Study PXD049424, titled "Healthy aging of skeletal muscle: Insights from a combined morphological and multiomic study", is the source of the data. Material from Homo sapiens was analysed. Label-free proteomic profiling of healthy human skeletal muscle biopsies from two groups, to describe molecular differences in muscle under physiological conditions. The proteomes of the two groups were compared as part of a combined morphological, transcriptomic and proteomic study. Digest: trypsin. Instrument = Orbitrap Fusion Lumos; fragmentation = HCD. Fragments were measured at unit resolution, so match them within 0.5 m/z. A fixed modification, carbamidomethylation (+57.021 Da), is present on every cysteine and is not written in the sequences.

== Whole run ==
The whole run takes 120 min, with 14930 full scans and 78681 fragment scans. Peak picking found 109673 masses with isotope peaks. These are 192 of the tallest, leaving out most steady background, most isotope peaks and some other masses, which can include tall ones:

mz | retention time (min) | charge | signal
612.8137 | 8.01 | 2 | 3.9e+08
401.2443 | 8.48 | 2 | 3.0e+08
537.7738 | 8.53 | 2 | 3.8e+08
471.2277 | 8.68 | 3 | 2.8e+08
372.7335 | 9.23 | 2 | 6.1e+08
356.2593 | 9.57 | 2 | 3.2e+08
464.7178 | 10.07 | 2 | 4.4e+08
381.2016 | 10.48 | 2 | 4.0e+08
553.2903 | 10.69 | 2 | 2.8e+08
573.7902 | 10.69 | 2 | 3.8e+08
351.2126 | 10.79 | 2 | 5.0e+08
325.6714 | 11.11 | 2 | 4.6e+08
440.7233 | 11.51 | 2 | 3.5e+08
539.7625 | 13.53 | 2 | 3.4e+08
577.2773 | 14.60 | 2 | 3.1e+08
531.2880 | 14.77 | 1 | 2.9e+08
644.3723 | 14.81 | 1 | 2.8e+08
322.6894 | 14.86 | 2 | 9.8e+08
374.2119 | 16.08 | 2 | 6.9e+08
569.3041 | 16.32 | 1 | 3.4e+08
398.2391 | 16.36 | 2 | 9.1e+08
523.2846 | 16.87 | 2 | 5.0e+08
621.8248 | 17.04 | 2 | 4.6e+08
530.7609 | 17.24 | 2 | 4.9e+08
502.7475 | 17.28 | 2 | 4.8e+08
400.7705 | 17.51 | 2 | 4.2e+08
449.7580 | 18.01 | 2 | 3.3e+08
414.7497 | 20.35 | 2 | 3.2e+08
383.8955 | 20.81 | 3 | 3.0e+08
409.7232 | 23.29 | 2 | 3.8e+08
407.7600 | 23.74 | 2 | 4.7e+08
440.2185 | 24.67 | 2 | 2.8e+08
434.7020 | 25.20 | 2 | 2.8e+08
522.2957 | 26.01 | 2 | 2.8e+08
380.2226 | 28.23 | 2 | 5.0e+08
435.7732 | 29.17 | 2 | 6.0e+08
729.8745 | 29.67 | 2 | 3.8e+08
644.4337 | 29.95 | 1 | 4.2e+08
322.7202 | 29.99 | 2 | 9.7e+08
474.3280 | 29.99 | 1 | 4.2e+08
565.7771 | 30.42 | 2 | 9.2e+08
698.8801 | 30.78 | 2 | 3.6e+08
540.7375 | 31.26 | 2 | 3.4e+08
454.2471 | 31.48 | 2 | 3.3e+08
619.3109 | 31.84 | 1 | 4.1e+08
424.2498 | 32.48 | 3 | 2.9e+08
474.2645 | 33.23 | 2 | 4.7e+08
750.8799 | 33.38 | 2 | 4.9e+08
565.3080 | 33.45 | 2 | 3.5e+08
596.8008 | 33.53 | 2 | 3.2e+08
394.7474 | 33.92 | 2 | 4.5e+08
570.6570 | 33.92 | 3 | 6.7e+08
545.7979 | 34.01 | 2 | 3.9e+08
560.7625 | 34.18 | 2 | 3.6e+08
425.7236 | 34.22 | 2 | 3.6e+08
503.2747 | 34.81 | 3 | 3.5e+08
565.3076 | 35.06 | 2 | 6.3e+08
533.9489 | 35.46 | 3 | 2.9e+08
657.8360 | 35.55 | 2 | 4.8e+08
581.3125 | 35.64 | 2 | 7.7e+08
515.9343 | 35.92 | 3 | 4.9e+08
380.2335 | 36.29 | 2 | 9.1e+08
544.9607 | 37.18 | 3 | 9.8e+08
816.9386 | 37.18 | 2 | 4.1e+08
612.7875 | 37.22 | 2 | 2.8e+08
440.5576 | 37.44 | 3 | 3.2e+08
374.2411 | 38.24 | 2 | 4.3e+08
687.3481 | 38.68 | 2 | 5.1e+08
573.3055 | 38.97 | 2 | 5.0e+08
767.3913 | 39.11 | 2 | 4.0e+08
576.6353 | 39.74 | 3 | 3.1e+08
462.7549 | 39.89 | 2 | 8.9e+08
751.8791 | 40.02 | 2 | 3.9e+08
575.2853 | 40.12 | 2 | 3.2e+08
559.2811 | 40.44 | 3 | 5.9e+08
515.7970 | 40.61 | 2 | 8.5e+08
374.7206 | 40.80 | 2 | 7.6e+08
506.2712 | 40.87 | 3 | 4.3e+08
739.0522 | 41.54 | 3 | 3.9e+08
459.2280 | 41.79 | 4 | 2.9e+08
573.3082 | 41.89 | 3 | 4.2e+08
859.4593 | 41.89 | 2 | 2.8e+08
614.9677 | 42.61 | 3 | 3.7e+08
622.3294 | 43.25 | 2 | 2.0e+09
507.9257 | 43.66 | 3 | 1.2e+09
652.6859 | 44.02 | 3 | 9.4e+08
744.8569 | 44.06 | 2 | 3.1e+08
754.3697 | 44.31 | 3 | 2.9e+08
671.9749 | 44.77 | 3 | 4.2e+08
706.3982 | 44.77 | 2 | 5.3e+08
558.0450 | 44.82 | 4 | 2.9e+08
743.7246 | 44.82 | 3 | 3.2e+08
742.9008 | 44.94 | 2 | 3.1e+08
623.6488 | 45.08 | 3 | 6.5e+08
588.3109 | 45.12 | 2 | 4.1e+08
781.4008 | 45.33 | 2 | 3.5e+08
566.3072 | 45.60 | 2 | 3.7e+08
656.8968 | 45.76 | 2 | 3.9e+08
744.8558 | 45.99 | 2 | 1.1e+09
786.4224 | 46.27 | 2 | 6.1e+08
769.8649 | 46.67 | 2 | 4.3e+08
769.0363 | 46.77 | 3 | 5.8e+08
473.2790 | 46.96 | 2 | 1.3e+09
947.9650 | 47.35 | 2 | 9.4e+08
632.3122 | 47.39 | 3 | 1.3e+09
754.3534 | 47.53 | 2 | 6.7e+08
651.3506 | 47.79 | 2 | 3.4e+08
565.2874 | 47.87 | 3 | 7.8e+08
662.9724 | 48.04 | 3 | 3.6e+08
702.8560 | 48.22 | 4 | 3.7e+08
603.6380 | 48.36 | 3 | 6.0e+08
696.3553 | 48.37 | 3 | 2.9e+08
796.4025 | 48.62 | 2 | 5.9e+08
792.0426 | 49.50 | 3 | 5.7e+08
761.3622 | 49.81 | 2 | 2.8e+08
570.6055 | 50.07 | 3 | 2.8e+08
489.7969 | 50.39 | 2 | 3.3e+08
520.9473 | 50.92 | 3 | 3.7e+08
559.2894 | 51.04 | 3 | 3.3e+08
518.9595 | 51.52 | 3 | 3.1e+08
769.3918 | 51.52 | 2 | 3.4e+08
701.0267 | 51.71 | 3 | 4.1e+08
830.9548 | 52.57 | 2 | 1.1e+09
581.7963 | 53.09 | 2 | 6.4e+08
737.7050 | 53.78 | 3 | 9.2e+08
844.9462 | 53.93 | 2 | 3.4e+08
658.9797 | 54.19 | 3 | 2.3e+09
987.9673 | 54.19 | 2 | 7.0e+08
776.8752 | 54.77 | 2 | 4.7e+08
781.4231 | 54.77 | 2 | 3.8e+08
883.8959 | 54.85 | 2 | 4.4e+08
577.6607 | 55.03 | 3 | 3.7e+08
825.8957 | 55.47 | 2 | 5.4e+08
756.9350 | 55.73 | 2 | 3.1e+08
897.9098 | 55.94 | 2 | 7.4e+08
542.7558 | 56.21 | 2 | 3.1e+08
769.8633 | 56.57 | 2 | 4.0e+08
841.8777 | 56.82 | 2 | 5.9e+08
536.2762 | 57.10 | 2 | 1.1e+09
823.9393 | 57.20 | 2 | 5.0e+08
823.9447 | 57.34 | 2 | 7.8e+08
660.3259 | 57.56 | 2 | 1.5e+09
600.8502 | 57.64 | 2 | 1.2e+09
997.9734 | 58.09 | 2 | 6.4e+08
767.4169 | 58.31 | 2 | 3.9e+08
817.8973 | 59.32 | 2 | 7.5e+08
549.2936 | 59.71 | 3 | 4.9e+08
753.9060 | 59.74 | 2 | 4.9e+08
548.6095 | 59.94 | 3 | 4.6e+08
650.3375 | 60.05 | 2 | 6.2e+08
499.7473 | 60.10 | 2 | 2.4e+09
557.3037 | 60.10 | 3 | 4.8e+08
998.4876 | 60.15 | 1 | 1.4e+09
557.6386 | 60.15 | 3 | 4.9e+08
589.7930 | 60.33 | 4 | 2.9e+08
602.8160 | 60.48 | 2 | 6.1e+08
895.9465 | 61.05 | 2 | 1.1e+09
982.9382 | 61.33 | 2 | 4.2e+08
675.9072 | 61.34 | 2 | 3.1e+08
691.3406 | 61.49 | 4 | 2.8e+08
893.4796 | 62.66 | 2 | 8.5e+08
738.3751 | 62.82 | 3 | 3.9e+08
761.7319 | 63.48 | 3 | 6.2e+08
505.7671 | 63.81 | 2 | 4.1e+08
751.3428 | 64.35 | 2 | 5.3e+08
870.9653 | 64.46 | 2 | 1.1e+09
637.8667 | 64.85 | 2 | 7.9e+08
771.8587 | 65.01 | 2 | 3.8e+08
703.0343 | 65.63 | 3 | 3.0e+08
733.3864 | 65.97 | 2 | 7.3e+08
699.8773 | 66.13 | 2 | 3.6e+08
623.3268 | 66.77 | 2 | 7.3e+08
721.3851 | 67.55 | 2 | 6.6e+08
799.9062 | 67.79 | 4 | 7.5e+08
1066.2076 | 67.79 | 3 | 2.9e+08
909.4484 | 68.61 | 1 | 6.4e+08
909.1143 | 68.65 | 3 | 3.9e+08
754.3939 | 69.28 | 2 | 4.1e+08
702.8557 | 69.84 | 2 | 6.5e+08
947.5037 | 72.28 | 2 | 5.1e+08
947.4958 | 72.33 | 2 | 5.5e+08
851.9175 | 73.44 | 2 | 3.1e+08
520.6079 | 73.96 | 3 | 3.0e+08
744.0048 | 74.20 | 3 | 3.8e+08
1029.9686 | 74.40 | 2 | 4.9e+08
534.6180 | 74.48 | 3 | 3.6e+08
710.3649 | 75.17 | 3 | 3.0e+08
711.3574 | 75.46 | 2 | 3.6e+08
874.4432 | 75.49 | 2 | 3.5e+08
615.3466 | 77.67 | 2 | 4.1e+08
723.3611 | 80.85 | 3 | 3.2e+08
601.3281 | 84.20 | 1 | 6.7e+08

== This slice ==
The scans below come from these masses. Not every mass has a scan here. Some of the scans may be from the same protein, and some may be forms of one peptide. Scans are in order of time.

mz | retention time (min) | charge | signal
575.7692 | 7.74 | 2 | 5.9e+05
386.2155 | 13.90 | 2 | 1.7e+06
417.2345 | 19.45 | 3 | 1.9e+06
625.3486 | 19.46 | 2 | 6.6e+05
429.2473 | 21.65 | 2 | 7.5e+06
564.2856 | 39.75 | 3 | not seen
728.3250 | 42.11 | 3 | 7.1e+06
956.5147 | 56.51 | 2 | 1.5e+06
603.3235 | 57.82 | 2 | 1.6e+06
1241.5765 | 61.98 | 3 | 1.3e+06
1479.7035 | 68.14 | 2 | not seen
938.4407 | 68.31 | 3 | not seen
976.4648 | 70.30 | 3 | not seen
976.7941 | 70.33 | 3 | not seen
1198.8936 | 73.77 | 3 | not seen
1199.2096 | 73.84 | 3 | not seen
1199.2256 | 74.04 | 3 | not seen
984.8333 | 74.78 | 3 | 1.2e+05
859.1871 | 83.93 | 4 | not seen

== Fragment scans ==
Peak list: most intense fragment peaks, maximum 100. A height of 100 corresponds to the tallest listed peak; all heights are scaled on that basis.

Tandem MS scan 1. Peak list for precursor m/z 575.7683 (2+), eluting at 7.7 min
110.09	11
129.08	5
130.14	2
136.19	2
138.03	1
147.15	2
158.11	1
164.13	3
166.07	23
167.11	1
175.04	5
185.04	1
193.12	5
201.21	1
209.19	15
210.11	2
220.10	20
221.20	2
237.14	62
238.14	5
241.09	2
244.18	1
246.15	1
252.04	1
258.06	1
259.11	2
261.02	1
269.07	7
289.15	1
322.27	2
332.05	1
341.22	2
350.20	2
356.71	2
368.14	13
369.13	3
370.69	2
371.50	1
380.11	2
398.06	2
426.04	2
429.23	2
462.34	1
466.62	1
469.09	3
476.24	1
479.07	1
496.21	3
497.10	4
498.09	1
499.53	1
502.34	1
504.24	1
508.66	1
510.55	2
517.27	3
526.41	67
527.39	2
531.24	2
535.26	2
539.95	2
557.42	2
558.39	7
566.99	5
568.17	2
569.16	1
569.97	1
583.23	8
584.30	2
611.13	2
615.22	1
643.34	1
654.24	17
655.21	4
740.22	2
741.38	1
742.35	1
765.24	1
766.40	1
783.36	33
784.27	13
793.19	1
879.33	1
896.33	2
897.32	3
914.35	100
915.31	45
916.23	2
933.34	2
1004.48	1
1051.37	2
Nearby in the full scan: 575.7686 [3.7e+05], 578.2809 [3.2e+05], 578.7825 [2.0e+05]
Fragment assignments: [(175.04, "y1 +R"), (496.21, "y4 +GYT"), (583.23, "y5 +S"), (654.24, "y6 +A"), (783.36, "y7 +E"), (914.35, "y8 +M"), (526.41, "y9++ +H"), (237.14, "b2 +VH"), (368.14, "b3 +M"), (497.10, "b4 +E"), (568.17, "b5 +A"), (655.21, "b6 +S"), (259.11, "y2-NH3"), (896.33, "y8-H2O"), (897.32, "y8-NH3"), (220.10, "b2-NH3"), (350.20, "b3-H2O"), (209.19, "a2"), (469.09, "a4"), (110.09, "H immonium"), (369.13, "b3 M+1"), (498.09, "b4 M+1"), (584.30, "y5 M+1"), (784.27, "y7 M+1"), (915.31, "y8 M+1")]
Shortlist:
* VHMEASGYTR (0.99)

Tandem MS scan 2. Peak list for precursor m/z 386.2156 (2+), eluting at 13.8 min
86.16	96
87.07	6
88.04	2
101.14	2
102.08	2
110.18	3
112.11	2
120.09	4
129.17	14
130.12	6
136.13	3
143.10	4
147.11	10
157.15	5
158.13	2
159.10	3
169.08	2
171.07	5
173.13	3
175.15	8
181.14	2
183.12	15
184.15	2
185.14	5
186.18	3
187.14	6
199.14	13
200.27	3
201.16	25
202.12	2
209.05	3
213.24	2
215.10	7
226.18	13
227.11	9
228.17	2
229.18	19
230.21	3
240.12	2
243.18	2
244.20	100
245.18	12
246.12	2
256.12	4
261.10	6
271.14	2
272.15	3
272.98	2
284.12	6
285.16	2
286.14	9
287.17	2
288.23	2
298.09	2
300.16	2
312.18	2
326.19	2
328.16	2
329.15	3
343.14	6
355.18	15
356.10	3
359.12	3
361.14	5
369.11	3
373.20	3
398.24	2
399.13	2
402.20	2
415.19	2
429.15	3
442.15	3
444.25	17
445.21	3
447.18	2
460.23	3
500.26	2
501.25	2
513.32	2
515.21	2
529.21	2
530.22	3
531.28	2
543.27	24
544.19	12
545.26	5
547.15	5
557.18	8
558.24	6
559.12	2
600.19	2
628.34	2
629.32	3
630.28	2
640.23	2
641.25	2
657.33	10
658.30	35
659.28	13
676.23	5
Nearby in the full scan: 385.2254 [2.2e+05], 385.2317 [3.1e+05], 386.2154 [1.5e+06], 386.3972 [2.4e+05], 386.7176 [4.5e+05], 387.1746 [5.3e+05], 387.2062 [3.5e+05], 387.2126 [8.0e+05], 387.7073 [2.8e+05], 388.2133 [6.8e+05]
Fragment assignments: [(147.11, "y1 +K"), (244.20, "y2 +P"), (373.20, "y3 +E"), (444.25, "y4 +A"), (543.27, "y5 +V"), (658.30, "y6 +D"), (229.18, "b2 +LD"), (328.16, "b3 +V"), (399.13, "b4 +A"), (129.17, "y1-H2O"), (226.18, "y2-H2O"), (355.18, "y3-H2O"), (201.16, "a2"), (300.16, "a3"), (445.21, "y4 M+1"), (659.28, "y6 M+1")]
Shortlist:
* LDVAEPK (0.99)

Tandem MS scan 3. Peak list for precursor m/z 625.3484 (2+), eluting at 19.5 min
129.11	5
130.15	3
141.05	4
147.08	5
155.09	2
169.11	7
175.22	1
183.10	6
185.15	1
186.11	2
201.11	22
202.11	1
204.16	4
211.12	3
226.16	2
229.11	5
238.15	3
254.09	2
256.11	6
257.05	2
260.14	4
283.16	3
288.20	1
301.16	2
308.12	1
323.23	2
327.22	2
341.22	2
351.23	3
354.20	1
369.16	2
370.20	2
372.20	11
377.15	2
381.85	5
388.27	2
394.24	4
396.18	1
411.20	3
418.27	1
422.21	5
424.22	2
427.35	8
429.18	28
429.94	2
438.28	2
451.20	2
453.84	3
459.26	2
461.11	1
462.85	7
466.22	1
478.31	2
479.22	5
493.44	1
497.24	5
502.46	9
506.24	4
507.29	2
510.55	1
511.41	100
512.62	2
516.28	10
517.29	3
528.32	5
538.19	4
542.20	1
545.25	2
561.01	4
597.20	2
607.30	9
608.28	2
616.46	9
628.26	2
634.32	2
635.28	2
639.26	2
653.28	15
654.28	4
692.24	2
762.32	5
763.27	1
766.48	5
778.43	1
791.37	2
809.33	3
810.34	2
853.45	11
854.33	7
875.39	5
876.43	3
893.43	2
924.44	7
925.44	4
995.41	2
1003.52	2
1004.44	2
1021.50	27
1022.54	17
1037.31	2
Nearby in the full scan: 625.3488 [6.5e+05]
Fragment assignments: [(147.08, "y1 +K"), (260.14, "y2 +L"), (459.26, "y4 +AQ"), (516.28, "y5 +G"), (653.28, "y6 +H"), (766.48, "y7 +L"), (853.45, "y8 +S"), (427.35, "y8++"), (924.44, "y9 +A"), (462.85, "y9++"), (1021.50, "y10 +P"), (511.41, "y10++"), (229.11, "b2 +EV"), (129.11, "y1-H2O"), (1004.44, "y10-NH3"), (502.46, "y10-H2O++"), (211.12, "b2-H2O"), (201.11, "a2"), (369.16, "a4"), (616.46, "p-H2O++"), (517.29, "y5 M+1"), (654.28, "y6 M+1"), (854.33, "y8 M+1"), (925.44, "y9 M+1"), (1022.54, "y10 M+1")]
Shortlist:
* EVPASLHGAQLK (0.99)

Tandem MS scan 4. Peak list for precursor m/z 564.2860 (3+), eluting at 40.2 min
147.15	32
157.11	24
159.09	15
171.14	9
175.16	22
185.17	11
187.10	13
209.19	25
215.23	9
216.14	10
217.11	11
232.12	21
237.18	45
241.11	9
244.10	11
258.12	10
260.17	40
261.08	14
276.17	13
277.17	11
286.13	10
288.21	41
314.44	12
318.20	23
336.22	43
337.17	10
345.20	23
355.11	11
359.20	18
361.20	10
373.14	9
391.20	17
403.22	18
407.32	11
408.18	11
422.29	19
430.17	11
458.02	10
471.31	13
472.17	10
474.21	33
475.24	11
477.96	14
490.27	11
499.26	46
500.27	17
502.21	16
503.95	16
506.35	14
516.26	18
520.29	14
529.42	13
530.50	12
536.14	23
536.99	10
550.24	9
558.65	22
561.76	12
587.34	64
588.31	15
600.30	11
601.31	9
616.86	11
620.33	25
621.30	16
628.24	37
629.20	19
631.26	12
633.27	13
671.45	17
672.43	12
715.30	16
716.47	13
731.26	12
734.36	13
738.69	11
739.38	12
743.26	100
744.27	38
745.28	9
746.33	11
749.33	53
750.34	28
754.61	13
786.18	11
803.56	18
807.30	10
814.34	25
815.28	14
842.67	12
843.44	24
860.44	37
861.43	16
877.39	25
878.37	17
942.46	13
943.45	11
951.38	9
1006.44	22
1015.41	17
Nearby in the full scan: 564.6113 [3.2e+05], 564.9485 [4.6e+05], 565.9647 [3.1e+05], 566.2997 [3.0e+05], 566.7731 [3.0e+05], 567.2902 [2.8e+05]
Fragment assignments: [(147.15, "y1 +K"), (260.17, "y2 +L"), (359.20, "y3 +V"), (506.35, "y4 +F"), (620.33, "y5 +N"), (749.33, "y6 +E"), (877.39, "y7 +Q"), (237.18, "b2 +HV"), (336.22, "b3 +V"), (499.26, "b4 +Y"), (628.24, "b5 +E"), (743.26, "b6 +D"), (814.34, "b7 +A"), (942.46, "b8 +Q"), (318.20, "b3-H2O"), (500.27, "b4 M+1"), (629.20, "b5 M+1"), (744.27, "b6 M+1"), (750.34, "y6 M+1"), (815.28, "b7 M+1"), (878.37, "y7 M+1")]
Shortlist:
* HVVYEDAQENFVLK (0.99)

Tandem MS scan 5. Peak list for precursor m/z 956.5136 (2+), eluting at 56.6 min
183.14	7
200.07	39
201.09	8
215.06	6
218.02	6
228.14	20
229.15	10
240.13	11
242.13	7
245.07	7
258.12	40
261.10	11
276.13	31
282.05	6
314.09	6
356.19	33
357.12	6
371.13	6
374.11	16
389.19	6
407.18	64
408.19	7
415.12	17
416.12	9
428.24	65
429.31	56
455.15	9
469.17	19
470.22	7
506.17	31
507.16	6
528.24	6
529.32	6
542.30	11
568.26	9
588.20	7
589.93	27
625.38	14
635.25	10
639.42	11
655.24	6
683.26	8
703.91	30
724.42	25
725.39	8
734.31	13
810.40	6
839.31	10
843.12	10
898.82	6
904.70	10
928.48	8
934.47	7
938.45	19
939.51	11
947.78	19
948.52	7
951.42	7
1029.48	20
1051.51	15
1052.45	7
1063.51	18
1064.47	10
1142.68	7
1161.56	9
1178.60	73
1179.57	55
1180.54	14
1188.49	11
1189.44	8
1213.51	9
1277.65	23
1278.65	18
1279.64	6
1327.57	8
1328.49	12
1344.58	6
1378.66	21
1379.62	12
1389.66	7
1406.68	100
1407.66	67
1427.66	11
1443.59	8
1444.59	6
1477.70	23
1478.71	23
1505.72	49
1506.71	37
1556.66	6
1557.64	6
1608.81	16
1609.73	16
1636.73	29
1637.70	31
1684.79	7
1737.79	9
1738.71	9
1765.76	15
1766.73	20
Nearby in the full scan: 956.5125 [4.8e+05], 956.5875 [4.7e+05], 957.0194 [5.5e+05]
Fragment assignments: [(276.13, "y2 +EK"), (407.18, "y3 +M"), (506.17, "y4 +V"), (635.25, "y5 +E"), (734.31, "y6 +V"), (1188.49, "y10"), (1344.58, "y11 +R"), (1443.59, "y12 +V"), (1556.66, "y13 +I"), (1684.79, "y14 +Q"), (843.12, "y14++"), (228.14, "b2 +NI"), (356.19, "b3 +Q"), (469.17, "b4 +I"), (568.26, "b5 +V"), (724.42, "b6 +R"), (934.47, "b8 +PL"), (1063.51, "b9 +E"), (1178.60, "b10 +D"), (589.93, "b10++"), (1277.65, "b11 +V"), (639.42, "b11++"), (1406.68, "b12 +E"), (703.91, "b12++"), (1505.72, "b13 +V"), (1636.73, "b14 +M"), (1765.76, "b15 +E"), (258.12, "y2-H2O"), (389.19, "y3-H2O"), (1327.57, "y11-NH3"), (1161.56, "b10-NH3"), (1389.66, "b12-NH3"), (200.07, "a2"), (1378.66, "a12"), (1608.81, "a14"), (947.78, "p-H2O++"), (357.12, "b3 M+1"), (408.19, "y3 M+1"), (470.22, "b4 M+1"), (507.16, "y4 M+1"), (725.39, "b6 M+1"), (1064.47, "b9 M+1"), (1179.57, "b10 M+1"), (1189.44, "y10 M+1"), (1278.65, "b11 M+1"), (1407.66, "b12 M+1"), (1444.59, "y12 M+1"), (1506.71, "b13 M+1"), (1557.64, "y13 M+1"), (1637.70, "b14 M+1"), (1766.73, "b15 M+1")]
Shortlist:
* NIQIVRPLEDVEVMEK (0.99)

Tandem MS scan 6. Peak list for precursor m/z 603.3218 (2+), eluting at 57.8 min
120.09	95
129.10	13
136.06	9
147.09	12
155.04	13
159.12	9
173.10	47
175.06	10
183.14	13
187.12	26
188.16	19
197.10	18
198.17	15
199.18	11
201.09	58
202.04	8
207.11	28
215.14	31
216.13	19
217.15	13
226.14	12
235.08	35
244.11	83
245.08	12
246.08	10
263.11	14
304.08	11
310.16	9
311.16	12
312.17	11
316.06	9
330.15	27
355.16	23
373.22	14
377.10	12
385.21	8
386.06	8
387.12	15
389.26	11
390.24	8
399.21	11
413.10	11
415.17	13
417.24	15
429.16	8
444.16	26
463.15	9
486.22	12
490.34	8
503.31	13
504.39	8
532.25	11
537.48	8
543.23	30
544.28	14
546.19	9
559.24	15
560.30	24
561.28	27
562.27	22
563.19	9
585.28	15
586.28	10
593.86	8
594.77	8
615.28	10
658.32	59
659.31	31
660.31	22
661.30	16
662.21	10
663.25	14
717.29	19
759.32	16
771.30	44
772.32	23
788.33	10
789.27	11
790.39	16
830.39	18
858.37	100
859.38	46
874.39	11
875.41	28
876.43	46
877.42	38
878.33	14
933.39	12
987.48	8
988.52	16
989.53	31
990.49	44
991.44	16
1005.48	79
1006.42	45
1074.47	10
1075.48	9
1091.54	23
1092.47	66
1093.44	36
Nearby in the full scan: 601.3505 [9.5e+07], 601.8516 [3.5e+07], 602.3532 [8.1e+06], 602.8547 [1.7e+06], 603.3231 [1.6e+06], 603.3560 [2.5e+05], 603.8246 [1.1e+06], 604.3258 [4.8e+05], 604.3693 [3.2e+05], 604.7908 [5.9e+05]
Against scan 2, the neutral mass is about 434.21 Da heavier. Recurring here: that scan's y1, y2, y3, y4, y5 and y6. Shifted by that mass: that scan's b2 to 663.25 (b6 here).
Fragment assignments: [(147.09, "y1 +K"), (244.11, "y2 +P"), (373.22, "y3 +E"), (444.16, "y4 +A"), (543.23, "y5 +V"), (658.32, "y6 +D"), (771.30, "y7 +L"), (858.37, "y8 +S"), (1005.48, "y9 +F"), (503.31, "y9++"), (1092.47, "y10 +S"), (201.09, "b2 +LS"), (663.25, "b6"), (355.16, "y3-H2O"), (987.48, "y9-H2O"), (1074.47, "y10-H2O"), (183.14, "b2-H2O"), (330.15, "b3-H2O"), (417.24, "b4-H2O"), (173.10, "a2"), (120.09, "F immonium"), (544.28, "y5 M+1"), (659.31, "y6 M+1"), (772.32, "y7 M+1"), (859.38, "y8 M+1"), (1006.42, "y9 M+1"), (1093.44, "y10 M+1")]
Shortlist:
* LSFSLDVAEPK (0.99)

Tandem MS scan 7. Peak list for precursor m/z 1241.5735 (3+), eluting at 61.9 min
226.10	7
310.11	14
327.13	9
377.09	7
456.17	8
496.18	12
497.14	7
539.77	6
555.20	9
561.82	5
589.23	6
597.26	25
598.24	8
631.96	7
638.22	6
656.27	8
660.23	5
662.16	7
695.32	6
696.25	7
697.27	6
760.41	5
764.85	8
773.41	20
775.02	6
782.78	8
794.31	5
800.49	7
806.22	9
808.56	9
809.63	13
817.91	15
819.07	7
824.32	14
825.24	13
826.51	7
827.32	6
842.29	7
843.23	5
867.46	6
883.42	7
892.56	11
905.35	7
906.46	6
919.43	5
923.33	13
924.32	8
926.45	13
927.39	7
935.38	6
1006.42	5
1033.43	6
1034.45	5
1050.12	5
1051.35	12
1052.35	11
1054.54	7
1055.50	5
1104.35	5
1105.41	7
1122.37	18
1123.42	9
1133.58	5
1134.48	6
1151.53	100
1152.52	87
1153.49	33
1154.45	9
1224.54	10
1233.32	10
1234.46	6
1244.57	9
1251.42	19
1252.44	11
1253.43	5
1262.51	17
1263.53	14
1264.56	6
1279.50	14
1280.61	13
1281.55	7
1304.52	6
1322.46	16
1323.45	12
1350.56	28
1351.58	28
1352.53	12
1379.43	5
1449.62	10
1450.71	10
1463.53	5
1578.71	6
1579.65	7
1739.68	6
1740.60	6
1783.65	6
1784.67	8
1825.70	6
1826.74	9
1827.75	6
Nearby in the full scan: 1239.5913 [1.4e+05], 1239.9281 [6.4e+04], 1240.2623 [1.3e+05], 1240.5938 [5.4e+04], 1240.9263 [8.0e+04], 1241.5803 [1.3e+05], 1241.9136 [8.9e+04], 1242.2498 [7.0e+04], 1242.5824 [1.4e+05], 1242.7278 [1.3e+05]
Fragment assignments: [(310.11, "y2 +YK"), (496.18, "y3 +W"), (597.26, "y4 +T"), (696.25, "y5 +V"), (926.45, "y7 +TE"), (1054.54, "y8 +Q"), (1151.53, "y9 +P"), (1351.58, "y11 +AQ[Deamidated]"), (1579.65, "y13 +EV"), (1739.68, "y14 +C"), (1826.74, "y15 +S"), (695.32, "b6"), (824.32, "b7 +E"), (923.33, "b8 +V"), (1051.35, "b9 +Q"), (1122.37, "b10 +A"), (561.82, "b10++"), (1251.42, "b11 +E"), (1322.46, "b12 +A"), (1379.43, "b13 +G"), (1783.65, "b17"), (892.56, "b17++"), (1449.62, "b27++"), (1133.58, "y9-H2O"), (1134.48, "y9-NH3"), (1262.51, "y10-H2O"), (327.13, "b3-H2O"), (806.22, "b7-H2O"), (905.35, "b8-H2O"), (1033.43, "b9-H2O"), (1104.35, "b10-H2O"), (1105.41, "b10-NH3"), (1304.52, "b12-H2O"), (1463.53, "b14-NH3"), (817.91, "b16-H2O++"), (883.42, "b17-H2O++"), (598.24, "y4 M+1"), (924.32, "b8 M+1"), (927.39, "y7 M+1"), (1055.50, "y8 M+1"), (1123.42, "b10 M+1"), (1152.52, "y9 M+1"), (1252.44, "b11 M+1"), (1323.45, "b12 M+1"), (1352.53, "y11 M+1"), (1740.60, "y14 M+1"), (1784.67, "b17 M+1"), (1827.75, "y15 M+1")]
Shortlist:
* EQSVHNEVQAEAGTTAMLSCEVAQ[Deamidated]PQTEVTWYK (0.45)
* EQSVHNEVQAEAGTTAMLSCEVAQPQ[Deamidated]TEVTWYK (0.35)
* EQSVHNEVQAEAGTTAMLSCEVAQPQTEVTWYK via the M+1 peak (0.20)

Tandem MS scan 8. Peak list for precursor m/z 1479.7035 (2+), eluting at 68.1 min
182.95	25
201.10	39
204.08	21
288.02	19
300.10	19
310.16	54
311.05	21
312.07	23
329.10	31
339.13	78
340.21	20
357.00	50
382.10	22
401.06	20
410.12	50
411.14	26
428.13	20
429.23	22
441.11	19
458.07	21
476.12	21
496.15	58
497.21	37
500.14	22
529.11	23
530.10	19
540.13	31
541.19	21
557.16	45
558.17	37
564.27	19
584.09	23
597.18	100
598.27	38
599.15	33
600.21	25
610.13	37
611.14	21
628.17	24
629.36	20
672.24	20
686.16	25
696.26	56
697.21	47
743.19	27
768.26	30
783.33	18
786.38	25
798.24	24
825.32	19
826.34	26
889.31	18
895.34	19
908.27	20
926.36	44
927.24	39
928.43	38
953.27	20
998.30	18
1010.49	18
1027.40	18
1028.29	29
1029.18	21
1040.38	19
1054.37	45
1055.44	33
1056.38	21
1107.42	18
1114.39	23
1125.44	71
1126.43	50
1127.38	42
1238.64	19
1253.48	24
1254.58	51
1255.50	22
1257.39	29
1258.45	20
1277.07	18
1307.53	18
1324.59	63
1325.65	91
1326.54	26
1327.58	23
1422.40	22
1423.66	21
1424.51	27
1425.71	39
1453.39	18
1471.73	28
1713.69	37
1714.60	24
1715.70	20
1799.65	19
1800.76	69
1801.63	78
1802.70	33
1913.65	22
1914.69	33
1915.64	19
Fragment assignments: [(310.16, "y2 +YK"), (496.15, "y3 +W"), (597.18, "y4 +T"), (696.26, "y5 +V"), (825.32, "y6 +E"), (926.36, "y7 +T"), (1054.37, "y8 +Q"), (1125.44, "y9 +A"), (1253.48, "y10 +Q"), (1324.59, "y11 +A"), (1423.66, "y12 +V"), (1799.65, "y15 +SCE"), (357.00, "b3 +EVQ"), (428.13, "b4 +A"), (557.16, "b5 +E"), (628.17, "b6 +A"), (786.38, "b8 +GT"), (908.27, "y7-H2O"), (1107.42, "y9-H2O"), (1307.53, "y11-NH3"), (339.13, "b3-H2O"), (410.12, "b4-H2O"), (540.13, "b5-NH3"), (610.13, "b6-H2O"), (768.26, "b8-H2O"), (1027.40, "b11-H2O"), (1028.29, "b11-NH3"), (201.10, "a2"), (329.10, "a3"), (529.11, "a5"), (598.27, "y4 M+1"), (1029.18, "b11-NH3 M+1"), (1055.44, "y8 M+1"), (1126.43, "y9 M+1")]
Shortlist:
* EVQAEAGTSATLSCEVAQAQTEVTWYK via the M+1 peak (0.65)
* EVQAEAGTSATLSCEVAQ[Deamidated]AQTEVTWYK (0.20)
* EVQAEAGTSATLSCEVAQAQ[Deamidated]TEVTWYK (0.10)

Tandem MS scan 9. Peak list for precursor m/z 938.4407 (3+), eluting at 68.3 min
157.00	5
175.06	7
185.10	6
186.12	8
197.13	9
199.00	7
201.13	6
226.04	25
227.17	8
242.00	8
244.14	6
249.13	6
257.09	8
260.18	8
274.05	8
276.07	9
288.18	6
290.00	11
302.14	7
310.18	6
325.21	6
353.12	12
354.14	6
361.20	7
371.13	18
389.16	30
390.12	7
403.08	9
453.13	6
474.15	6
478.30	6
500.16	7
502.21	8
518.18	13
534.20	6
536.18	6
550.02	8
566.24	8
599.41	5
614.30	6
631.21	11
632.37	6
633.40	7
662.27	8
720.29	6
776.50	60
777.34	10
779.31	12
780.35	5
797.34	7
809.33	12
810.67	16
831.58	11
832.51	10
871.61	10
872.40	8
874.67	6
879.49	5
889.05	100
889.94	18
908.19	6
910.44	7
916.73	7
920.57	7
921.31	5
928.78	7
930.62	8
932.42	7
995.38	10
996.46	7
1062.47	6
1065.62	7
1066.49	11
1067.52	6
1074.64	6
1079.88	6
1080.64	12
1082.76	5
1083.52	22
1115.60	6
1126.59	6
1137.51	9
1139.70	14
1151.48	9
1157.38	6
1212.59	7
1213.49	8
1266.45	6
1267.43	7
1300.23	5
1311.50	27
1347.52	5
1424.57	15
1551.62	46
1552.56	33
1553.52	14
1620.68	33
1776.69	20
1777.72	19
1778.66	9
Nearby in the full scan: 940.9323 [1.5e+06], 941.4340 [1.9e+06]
Fragment assignments: [(175.06, "y1 +R"), (276.07, "y2 +T"), (534.20, "y4 +EE"), (662.27, "y5 +K"), (995.38, "y7 +WF"), (1066.49, "y8 +A"), (1137.51, "y9 +A"), (1266.45, "y10 +E"), (1551.62, "y13 +PST"), (776.50, "y13++"), (1776.69, "y15 +PQ"), (889.05, "y15++"), (1139.70, "y19++"), (1213.49, "y20++ +F"), (288.18, "b3 +ESA"), (389.16, "b4 +T"), (536.18, "b5 +F"), (831.58, "y14-H2O++"), (199.00, "b2-H2O"), (371.13, "b4-H2O"), (631.21, "b6-H2O"), (518.18, "b5-H2O or y13+++"), (809.33, "y6 or b7"), (1311.50, "b23-NH3++ or b23-H2O++"), (390.12, "b4 M+1"), (632.37, "b6-H2O M+1"), (996.46, "y7 M+1"), (1552.56, "y13 M+1"), (1777.72, "y15 M+1")]
Shortlist:
* ESATFLCEVPQPSTEAAWFKEETR (0.99)

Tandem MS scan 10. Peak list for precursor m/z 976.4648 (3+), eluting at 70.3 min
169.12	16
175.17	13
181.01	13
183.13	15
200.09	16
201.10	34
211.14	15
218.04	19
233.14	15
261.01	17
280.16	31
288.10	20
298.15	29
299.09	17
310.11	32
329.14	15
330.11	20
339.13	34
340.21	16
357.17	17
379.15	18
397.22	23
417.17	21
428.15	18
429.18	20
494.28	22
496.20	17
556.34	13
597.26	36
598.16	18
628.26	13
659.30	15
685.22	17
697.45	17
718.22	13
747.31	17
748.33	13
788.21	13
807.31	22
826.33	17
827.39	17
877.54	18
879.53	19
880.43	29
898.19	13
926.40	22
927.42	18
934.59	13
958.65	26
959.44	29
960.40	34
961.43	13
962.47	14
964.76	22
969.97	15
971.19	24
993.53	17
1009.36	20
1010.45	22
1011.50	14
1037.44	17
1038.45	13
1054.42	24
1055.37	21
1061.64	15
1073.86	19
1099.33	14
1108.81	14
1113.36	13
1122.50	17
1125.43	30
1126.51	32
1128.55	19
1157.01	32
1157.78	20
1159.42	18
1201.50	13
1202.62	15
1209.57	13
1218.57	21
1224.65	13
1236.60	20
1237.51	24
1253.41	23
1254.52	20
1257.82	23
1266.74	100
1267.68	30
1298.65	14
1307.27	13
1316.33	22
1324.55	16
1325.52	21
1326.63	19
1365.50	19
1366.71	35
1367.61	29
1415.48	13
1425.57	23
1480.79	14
Fragment assignments: [(310.11, "y2 +YK"), (496.20, "y3 +W"), (597.26, "y4 +T"), (926.40, "y7 +TEV"), (1054.42, "y8 +Q"), (1125.43, "y9 +A"), (1253.41, "y10 +Q"), (1324.55, "y11 +A"), (1122.50, "y20++"), (357.17, "b3 +EVQ"), (428.15, "b4 +A"), (628.26, "b6 +EA"), (685.22, "b7 +G"), (1128.55, "b12"), (807.31, "y6-H2O"), (1037.44, "y8-NH3"), (339.13, "b3-H2O"), (826.33, "b9-NH3"), (1157.01, "b23-H2O++"), (201.10, "a2"), (329.14, "a3"), (598.16, "y4 M+1"), (1038.45, "y8-NH3 M+1"), (1254.52, "y10 M+1")]
Shortlist:
* EVQAEAGASATLSCEVAQAQTEVTWYK (0.99)

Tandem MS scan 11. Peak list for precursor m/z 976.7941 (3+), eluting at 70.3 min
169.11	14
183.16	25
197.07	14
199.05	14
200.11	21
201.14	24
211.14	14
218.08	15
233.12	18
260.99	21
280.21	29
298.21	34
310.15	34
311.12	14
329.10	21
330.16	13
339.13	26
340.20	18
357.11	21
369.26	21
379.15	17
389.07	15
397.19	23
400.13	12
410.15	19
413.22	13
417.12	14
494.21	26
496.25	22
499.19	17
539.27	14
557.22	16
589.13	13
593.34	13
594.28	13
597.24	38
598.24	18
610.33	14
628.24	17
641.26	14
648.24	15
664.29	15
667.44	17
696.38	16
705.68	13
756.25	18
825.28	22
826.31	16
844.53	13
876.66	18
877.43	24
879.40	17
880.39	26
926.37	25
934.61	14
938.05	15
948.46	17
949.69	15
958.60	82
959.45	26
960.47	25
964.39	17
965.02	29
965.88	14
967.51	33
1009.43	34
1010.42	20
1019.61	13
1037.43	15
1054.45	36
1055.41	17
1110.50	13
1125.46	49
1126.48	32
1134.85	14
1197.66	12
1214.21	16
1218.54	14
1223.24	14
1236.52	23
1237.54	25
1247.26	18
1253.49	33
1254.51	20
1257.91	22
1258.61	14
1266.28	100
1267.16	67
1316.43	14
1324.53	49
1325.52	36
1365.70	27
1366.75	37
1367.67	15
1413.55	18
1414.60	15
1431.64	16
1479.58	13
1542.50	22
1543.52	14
Fragment assignments: [(310.15, "y2 +YK"), (496.25, "y3 +W"), (597.24, "y4 +T"), (696.38, "y5 +V"), (926.37, "y7 +TE"), (1054.45, "y8 +Q"), (1125.46, "y9 +A"), (1253.49, "y10 +Q"), (1324.53, "y11 +A"), (357.11, "b3 +EVQ"), (557.22, "b5 +AE"), (628.24, "b6 +A"), (756.25, "b8 +GA"), (1037.43, "y8-NH3"), (1236.52, "y10-NH3"), (339.13, "b3-H2O"), (410.15, "b4-H2O"), (1110.50, "b12-H2O"), (201.14, "a2"), (329.10, "a3"), (400.13, "a4"), (825.28, "y6 or b9-H2O"), (598.24, "y4 M+1"), (1055.41, "y8 M+1"), (1126.48, "y9 M+1"), (1254.51, "y10 M+1"), (1325.52, "y11 M+1")]
Shortlist:
* EVQAEAGASATLSCEVAQAQTEVTWYK via the M+1 peak (0.70)
* EVQAEAGASATLSCEVAQ[Deamidated]AQTEVTWYK (0.15)
* EVQAEAGASATLSCEVAQAQ[Deamidated]TEVTWYK (0.05)

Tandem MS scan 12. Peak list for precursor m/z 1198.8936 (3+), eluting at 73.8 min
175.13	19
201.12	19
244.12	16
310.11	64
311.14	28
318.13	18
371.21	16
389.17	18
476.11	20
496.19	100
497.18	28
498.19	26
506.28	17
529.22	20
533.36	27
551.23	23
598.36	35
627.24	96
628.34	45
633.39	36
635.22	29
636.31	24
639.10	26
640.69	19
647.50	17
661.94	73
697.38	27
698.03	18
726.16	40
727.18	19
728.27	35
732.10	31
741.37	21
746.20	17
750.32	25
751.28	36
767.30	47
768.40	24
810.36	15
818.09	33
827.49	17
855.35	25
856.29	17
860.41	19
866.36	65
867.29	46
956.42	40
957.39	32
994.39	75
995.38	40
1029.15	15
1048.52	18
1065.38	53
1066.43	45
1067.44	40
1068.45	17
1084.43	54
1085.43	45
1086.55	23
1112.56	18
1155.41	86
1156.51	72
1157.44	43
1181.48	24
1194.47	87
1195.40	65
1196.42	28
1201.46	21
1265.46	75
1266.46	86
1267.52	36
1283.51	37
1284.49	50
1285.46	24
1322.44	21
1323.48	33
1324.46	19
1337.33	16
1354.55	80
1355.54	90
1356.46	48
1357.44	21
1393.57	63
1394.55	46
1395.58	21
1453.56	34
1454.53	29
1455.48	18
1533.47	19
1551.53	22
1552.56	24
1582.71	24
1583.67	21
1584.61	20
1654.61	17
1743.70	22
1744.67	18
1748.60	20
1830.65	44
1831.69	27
Fragment assignments: [(310.11, "y2 +YK"), (496.19, "y3 +W"), (627.24, "y4 +M"), (726.16, "y5 +V"), (855.35, "y6 +E"), (956.42, "y7 +T"), (1084.43, "y8 +Q"), (1155.41, "y9 +A"), (1283.51, "y10 +Q"), (1354.55, "y11 +A"), (1453.56, "y12 +V"), (1582.71, "y13 +E"), (1201.46, "y22++"), (244.12, "b2 +DQ"), (551.23, "b5 +VAH"), (767.30, "b7 +SE"), (866.36, "b8 +V"), (994.39, "b9 +Q"), (1065.38, "b10 +A"), (533.36, "b10++"), (1194.47, "b11 +E"), (633.39, "b12++ +A"), (1322.44, "b13 +G"), (661.94, "b13++"), (1393.57, "b14 +A"), (697.38, "b14++"), (1551.53, "b16 +SA"), (750.32, "b7-NH3"), (1265.46, "b12 or y23++"), (497.18, "y3 M+1"), (628.34, "y4 M+1"), (727.18, "y5 M+1"), (768.40, "b7 M+1"), (856.29, "y6 M+1"), (867.29, "b8 M+1"), (995.38, "b9 M+1"), (1066.43, "b10 M+1"), (1085.43, "y8 M+1"), (1195.40, "b11 M+1"), (1394.55, "b14 M+1"), (1454.53, "y12 M+1"), (1552.56, "b16 M+1"), (1583.67, "y13 M+1")]
Shortlist:
* DQVAHSEVQAEAGASATLSCEVAQAQTEVMWYK (0.99)

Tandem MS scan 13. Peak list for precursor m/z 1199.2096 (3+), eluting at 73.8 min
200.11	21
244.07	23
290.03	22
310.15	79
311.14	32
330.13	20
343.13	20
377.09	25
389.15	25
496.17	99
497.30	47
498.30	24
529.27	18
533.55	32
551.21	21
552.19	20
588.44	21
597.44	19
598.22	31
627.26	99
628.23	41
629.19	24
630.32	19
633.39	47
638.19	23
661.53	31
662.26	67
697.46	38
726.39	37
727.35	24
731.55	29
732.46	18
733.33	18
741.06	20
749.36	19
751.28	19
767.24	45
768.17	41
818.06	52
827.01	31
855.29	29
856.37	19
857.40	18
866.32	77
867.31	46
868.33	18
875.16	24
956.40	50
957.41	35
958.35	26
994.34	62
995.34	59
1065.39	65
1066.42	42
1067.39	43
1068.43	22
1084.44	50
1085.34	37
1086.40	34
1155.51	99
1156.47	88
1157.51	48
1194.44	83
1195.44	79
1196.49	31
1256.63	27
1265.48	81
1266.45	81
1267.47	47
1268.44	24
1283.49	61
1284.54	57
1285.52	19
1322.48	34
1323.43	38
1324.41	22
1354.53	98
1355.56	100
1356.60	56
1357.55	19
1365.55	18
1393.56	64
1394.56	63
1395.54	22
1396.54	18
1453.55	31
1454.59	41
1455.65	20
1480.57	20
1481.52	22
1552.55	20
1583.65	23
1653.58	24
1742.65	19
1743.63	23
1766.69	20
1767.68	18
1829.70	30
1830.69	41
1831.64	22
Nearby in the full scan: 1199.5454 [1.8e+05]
Against scan 12, this peptide measures about 0.95 Da heavier. Recurring here: scan 12's y5, y6, y7, y8, y9, y10, y11 and y12.
Fragment assignments: [(310.15, "y2 +YK"), (496.17, "y3 +W"), (627.26, "y4 +M"), (726.39, "y5 +V"), (855.29, "y6 +E"), (956.40, "y7 +T"), (1084.44, "y8 +Q"), (1155.51, "y9 +A"), (1283.49, "y10 +Q"), (1354.53, "y11 +A"), (1453.55, "y12 +V"), (1742.65, "y14 +CE"), (1829.70, "y15 +S"), (1265.48, "y23++"), (1365.55, "y25++ +Q[Deamidated]A"), (244.07, "b2 +DQ"), (343.13, "b3 +V"), (551.21, "b5 +AH"), (638.19, "b6 +S"), (767.24, "b7 +E"), (866.32, "b8 +V"), (598.22, "b11++ +Q[Deamidated]AE"), (1323.43, "b13 +AG"), (662.26, "b13++"), (1481.52, "b15 +AS"), (1552.55, "b16 +A"), (1653.58, "b17 +T"), (1766.69, "b18 +L"), (1256.63, "b25++ or y23-H2O++"), (628.23, "y4 M+1"), (856.37, "y6 M+1"), (867.31, "b8 M+1"), (957.41, "y7 M+1"), (1085.34, "y8 M+1"), (1156.47, "y9 M+1"), (1284.54, "y10 M+1"), (1324.41, "b13 M+1"), (1355.56, "y11 M+1"), (1743.63, "y14 M+1"), (1767.68, "b18 M+1"), (1830.69, "y15 M+1")]
Shortlist:
* DQVAHSEVQ[Deamidated]AEAGASATLSCEVAQAQTEVMWYK (0.55)
* DQVAHSEVQAEAGASATLSCEVAQ[Deamidated]AQTEVMWYK (0.25)
* DQVAHSEVQAEAGASATLSCEVAQAQ[Deamidated]TEVMWYK (0.10)
* DQVAHSEVQAEAGASATLSCEVAQAQTEVMWYK via the M+1 peak (0.05)

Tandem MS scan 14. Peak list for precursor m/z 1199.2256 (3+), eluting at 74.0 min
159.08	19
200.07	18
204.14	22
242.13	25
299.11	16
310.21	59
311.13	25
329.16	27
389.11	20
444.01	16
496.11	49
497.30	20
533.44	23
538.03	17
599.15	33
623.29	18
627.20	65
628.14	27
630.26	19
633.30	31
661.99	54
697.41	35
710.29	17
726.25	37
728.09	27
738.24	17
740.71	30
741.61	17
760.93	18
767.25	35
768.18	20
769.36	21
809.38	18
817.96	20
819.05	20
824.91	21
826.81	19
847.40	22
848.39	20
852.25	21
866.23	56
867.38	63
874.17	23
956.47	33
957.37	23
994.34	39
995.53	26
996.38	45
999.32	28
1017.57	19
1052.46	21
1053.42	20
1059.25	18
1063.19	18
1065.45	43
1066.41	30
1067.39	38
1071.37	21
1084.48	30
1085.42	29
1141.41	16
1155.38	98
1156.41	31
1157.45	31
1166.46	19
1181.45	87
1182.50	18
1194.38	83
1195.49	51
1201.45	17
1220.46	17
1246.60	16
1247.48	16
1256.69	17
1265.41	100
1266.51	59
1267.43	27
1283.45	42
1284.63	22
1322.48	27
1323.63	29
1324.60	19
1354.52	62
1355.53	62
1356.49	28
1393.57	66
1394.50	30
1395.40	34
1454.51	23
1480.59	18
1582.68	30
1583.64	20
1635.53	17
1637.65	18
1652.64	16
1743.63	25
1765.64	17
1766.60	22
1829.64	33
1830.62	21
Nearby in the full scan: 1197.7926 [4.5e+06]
Fragment assignments: [(310.21, "y2 +YK"), (496.11, "y3 +W"), (627.20, "y4 +M"), (726.25, "y5 +V"), (956.47, "y7 +TE"), (1084.48, "y8 +Q"), (1155.38, "y9 +A"), (1283.45, "y10 +Q"), (1354.52, "y11 +A"), (1582.68, "y13 +EV"), (1829.64, "y15 +SC"), (1201.45, "y22++"), (767.25, "b7"), (866.23, "b8 +V"), (994.34, "b9 +Q"), (1065.45, "b10 +A"), (533.44, "b10++"), (1194.38, "b11 +E"), (633.30, "b12++ +A"), (1322.48, "b13 +G"), (661.99, "b13++"), (1393.57, "b14 +A"), (697.41, "b14++"), (1480.59, "b15 +S"), (740.71, "b15++"), (1652.64, "b17 +AT"), (826.81, "b17++"), (1765.64, "b18 +L"), (1071.37, "b21++ +SCE"), (1220.46, "b24++ +VAQ"), (817.96, "b17-H2O++"), (1166.46, "a11"), (1265.41, "b12 or y23++"), (159.08, "W immonium"), (497.30, "y3 M+1"), (628.14, "y4 M+1"), (768.18, "b7 M+1"), (957.37, "y7 M+1"), (995.53, "b9 M+1"), (1066.41, "b10 M+1"), (1195.49, "b11 M+1"), (1284.63, "y10 M+1"), (1355.53, "y11 M+1"), (1394.50, "b14 M+1"), (1583.64, "y13 M+1"), (1766.60, "b18 M+1"), (1830.62, "y15 M+1")]
Shortlist:
* DQVAHSEVQAEAGASATLSCEVAQAQTEVMWYK via the M+1 peak (0.85)

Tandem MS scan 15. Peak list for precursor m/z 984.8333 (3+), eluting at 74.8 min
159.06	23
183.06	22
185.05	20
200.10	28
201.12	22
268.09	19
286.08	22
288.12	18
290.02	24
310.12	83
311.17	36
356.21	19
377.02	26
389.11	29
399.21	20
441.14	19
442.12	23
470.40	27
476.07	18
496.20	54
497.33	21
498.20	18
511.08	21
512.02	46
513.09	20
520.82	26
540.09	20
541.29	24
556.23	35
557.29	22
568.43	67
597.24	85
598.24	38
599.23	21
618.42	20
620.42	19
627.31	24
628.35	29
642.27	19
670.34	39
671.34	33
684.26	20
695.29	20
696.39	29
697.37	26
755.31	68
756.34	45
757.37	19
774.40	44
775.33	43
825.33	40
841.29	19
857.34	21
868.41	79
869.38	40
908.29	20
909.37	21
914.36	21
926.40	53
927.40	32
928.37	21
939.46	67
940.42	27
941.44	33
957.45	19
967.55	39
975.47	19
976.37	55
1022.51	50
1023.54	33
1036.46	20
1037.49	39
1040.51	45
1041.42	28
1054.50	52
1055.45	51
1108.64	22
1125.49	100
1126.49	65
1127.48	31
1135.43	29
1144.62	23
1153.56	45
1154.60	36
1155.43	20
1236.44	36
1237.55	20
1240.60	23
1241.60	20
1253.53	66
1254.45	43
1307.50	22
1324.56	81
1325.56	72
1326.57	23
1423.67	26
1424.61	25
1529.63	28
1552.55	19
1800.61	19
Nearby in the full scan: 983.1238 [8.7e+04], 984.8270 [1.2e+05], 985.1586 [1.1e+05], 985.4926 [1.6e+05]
Fragment assignments: [(310.12, "y2 +YK"), (496.20, "y3 +W"), (597.24, "y4 +T"), (696.39, "y5 +V"), (825.33, "y6 +E"), (926.40, "y7 +T"), (1054.50, "y8 +Q"), (1125.49, "y9 +A"), (1253.53, "y10 +Q"), (1324.56, "y11 +A"), (1423.67, "y12 +V"), (857.34, "y14++ +CE"), (957.45, "y16++ +LS"), (356.21, "b3 +KVQ"), (556.23, "b5 +AE"), (627.31, "b6 +A"), (684.26, "b7 +G"), (755.31, "b8 +A"), (868.41, "b9 +I"), (939.46, "b10 +A"), (470.40, "b10++"), (1040.51, "b11 +T"), (520.82, "b11++"), (1153.56, "b12 +L"), (1240.60, "b13 +S"), (1529.63, "b15 +CE"), (914.36, "b18++ +VAQ"), (908.29, "y7-H2O"), (909.37, "y7-NH3"), (1036.46, "y8-H2O"), (1022.51, "b11-H2O"), (200.10, "a2"), (399.21, "a4"), (159.06, "W immonium"), (497.33, "y3 M+1"), (598.24, "y4 M+1"), (869.38, "b9 M+1"), (927.40, "y7 M+1"), (940.42, "b10 M+1"), (1023.54, "b11-H2O M+1"), (1041.42, "b11 M+1"), (1126.49, "y9 M+1"), (1154.60, "b12 M+1"), (1241.60, "b13 M+1"), (1254.45, "y10 M+1"), (1325.56, "y11 M+1"), (1424.61, "y12 M+1")]
Shortlist:
* KVQAEAGAIATLSCEVAQAQTEVTWYK (0.99)

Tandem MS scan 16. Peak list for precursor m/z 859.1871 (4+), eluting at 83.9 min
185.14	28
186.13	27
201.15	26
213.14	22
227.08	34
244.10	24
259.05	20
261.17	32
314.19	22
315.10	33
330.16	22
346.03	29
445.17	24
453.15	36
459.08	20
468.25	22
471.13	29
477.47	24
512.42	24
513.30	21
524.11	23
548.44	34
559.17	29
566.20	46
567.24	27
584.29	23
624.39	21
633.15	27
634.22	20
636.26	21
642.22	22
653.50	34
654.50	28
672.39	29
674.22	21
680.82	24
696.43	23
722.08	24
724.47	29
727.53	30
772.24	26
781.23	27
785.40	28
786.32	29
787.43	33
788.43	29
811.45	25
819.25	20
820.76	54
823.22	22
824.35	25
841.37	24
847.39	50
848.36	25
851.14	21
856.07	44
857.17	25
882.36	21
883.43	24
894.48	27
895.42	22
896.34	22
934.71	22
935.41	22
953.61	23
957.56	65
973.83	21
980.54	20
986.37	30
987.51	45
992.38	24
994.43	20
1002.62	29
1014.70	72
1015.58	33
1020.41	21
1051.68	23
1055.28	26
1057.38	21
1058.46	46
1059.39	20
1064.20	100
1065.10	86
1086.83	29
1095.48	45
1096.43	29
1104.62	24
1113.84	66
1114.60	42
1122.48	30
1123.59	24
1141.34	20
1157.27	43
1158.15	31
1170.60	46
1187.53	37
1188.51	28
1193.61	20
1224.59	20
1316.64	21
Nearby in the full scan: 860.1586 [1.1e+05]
Fragment assignments: [(227.08, "y2 +AH"), (453.15, "y4 +LL"), (696.43, "y7 +TAA"), (727.53, "y15++"), (856.07, "y18++ +AAD"), (1014.70, "y21++ +DSD"), (1064.20, "y22++ +V"), (1113.84, "y23++ +V"), (201.15, "b2 +AE"), (315.10, "b3 +N"), (724.47, "b8"), (811.45, "b9 +S"), (882.36, "b10 +A"), (1095.48, "b13 +AAA"), (636.26, "b7-NH3"), (935.41, "b11-H2O"), (1096.43, "b13 M+1")]
Shortlist:
* AENPLGAASAAAALVVDSDAADTASRPGTSTAALLAH (0.99)

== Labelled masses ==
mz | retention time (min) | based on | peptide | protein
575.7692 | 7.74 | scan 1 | VHMEASGYTR | a variant or close relative of OBSCN
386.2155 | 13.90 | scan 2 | LDVAEPK | OBSCN
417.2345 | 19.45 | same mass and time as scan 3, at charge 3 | EVPASLHGAQLK | OBSCN
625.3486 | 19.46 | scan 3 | EVPASLHGAQLK | OBSCN
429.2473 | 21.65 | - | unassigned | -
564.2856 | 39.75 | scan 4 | HVVYEDAQENFVLK | OBSCN
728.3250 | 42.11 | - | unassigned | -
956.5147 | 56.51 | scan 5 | NIQIVRPLEDVEVMEK | a variant or close relative of OBSCN
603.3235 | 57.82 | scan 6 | LSFSLDVAEPK | OBSCN
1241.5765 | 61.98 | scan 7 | EQSVHNEVQAEAGTTAMLSCEVAQ[Deamidated]PQTEVTWYK (modification uncertain) | OBSCN
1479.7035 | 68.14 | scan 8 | EVQAEAGTSATLSCEVAQAQTEVTWYK via the M+1 peak (uncertain) | OBSCN
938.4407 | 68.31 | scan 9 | ESATFLCEVPQPSTEAAWFKEETR | OBSCN
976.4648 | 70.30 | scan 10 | EVQAEAGASATLSCEVAQAQTEVTWYK | OBSCN
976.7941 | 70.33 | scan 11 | EVQAEAGASATLSCEVAQAQTEVTWYK via the M+1 peak (modification uncertain) | OBSCN
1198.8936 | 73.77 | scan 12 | DQVAHSEVQAEAGASATLSCEVAQAQTEVMWYK | OBSCN
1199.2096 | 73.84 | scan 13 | DQVAHSEVQ[Deamidated]AEAGASATLSCEVAQAQTEVMWYK (modification uncertain) | OBSCN
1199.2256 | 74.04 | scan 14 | DQVAHSEVQAEAGASATLSCEVAQAQTEVMWYK via the M+1 peak | OBSCN
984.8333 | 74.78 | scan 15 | KVQAEAGAIATLSCEVAQAQTEVTWYK | OBSCN
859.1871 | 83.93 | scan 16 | AENPLGAASAAAALVVDSDAADTASRPGTSTAALLAH | OBSCN

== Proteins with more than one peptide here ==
- Scans 1, 2, 3, 4, 5, 6, 7, 8, 9, 10, 11, 12, 13, 14, 15 and 16: 13 peptides of Obscurin (OBSCN, Q5VST9) or of its close relatives.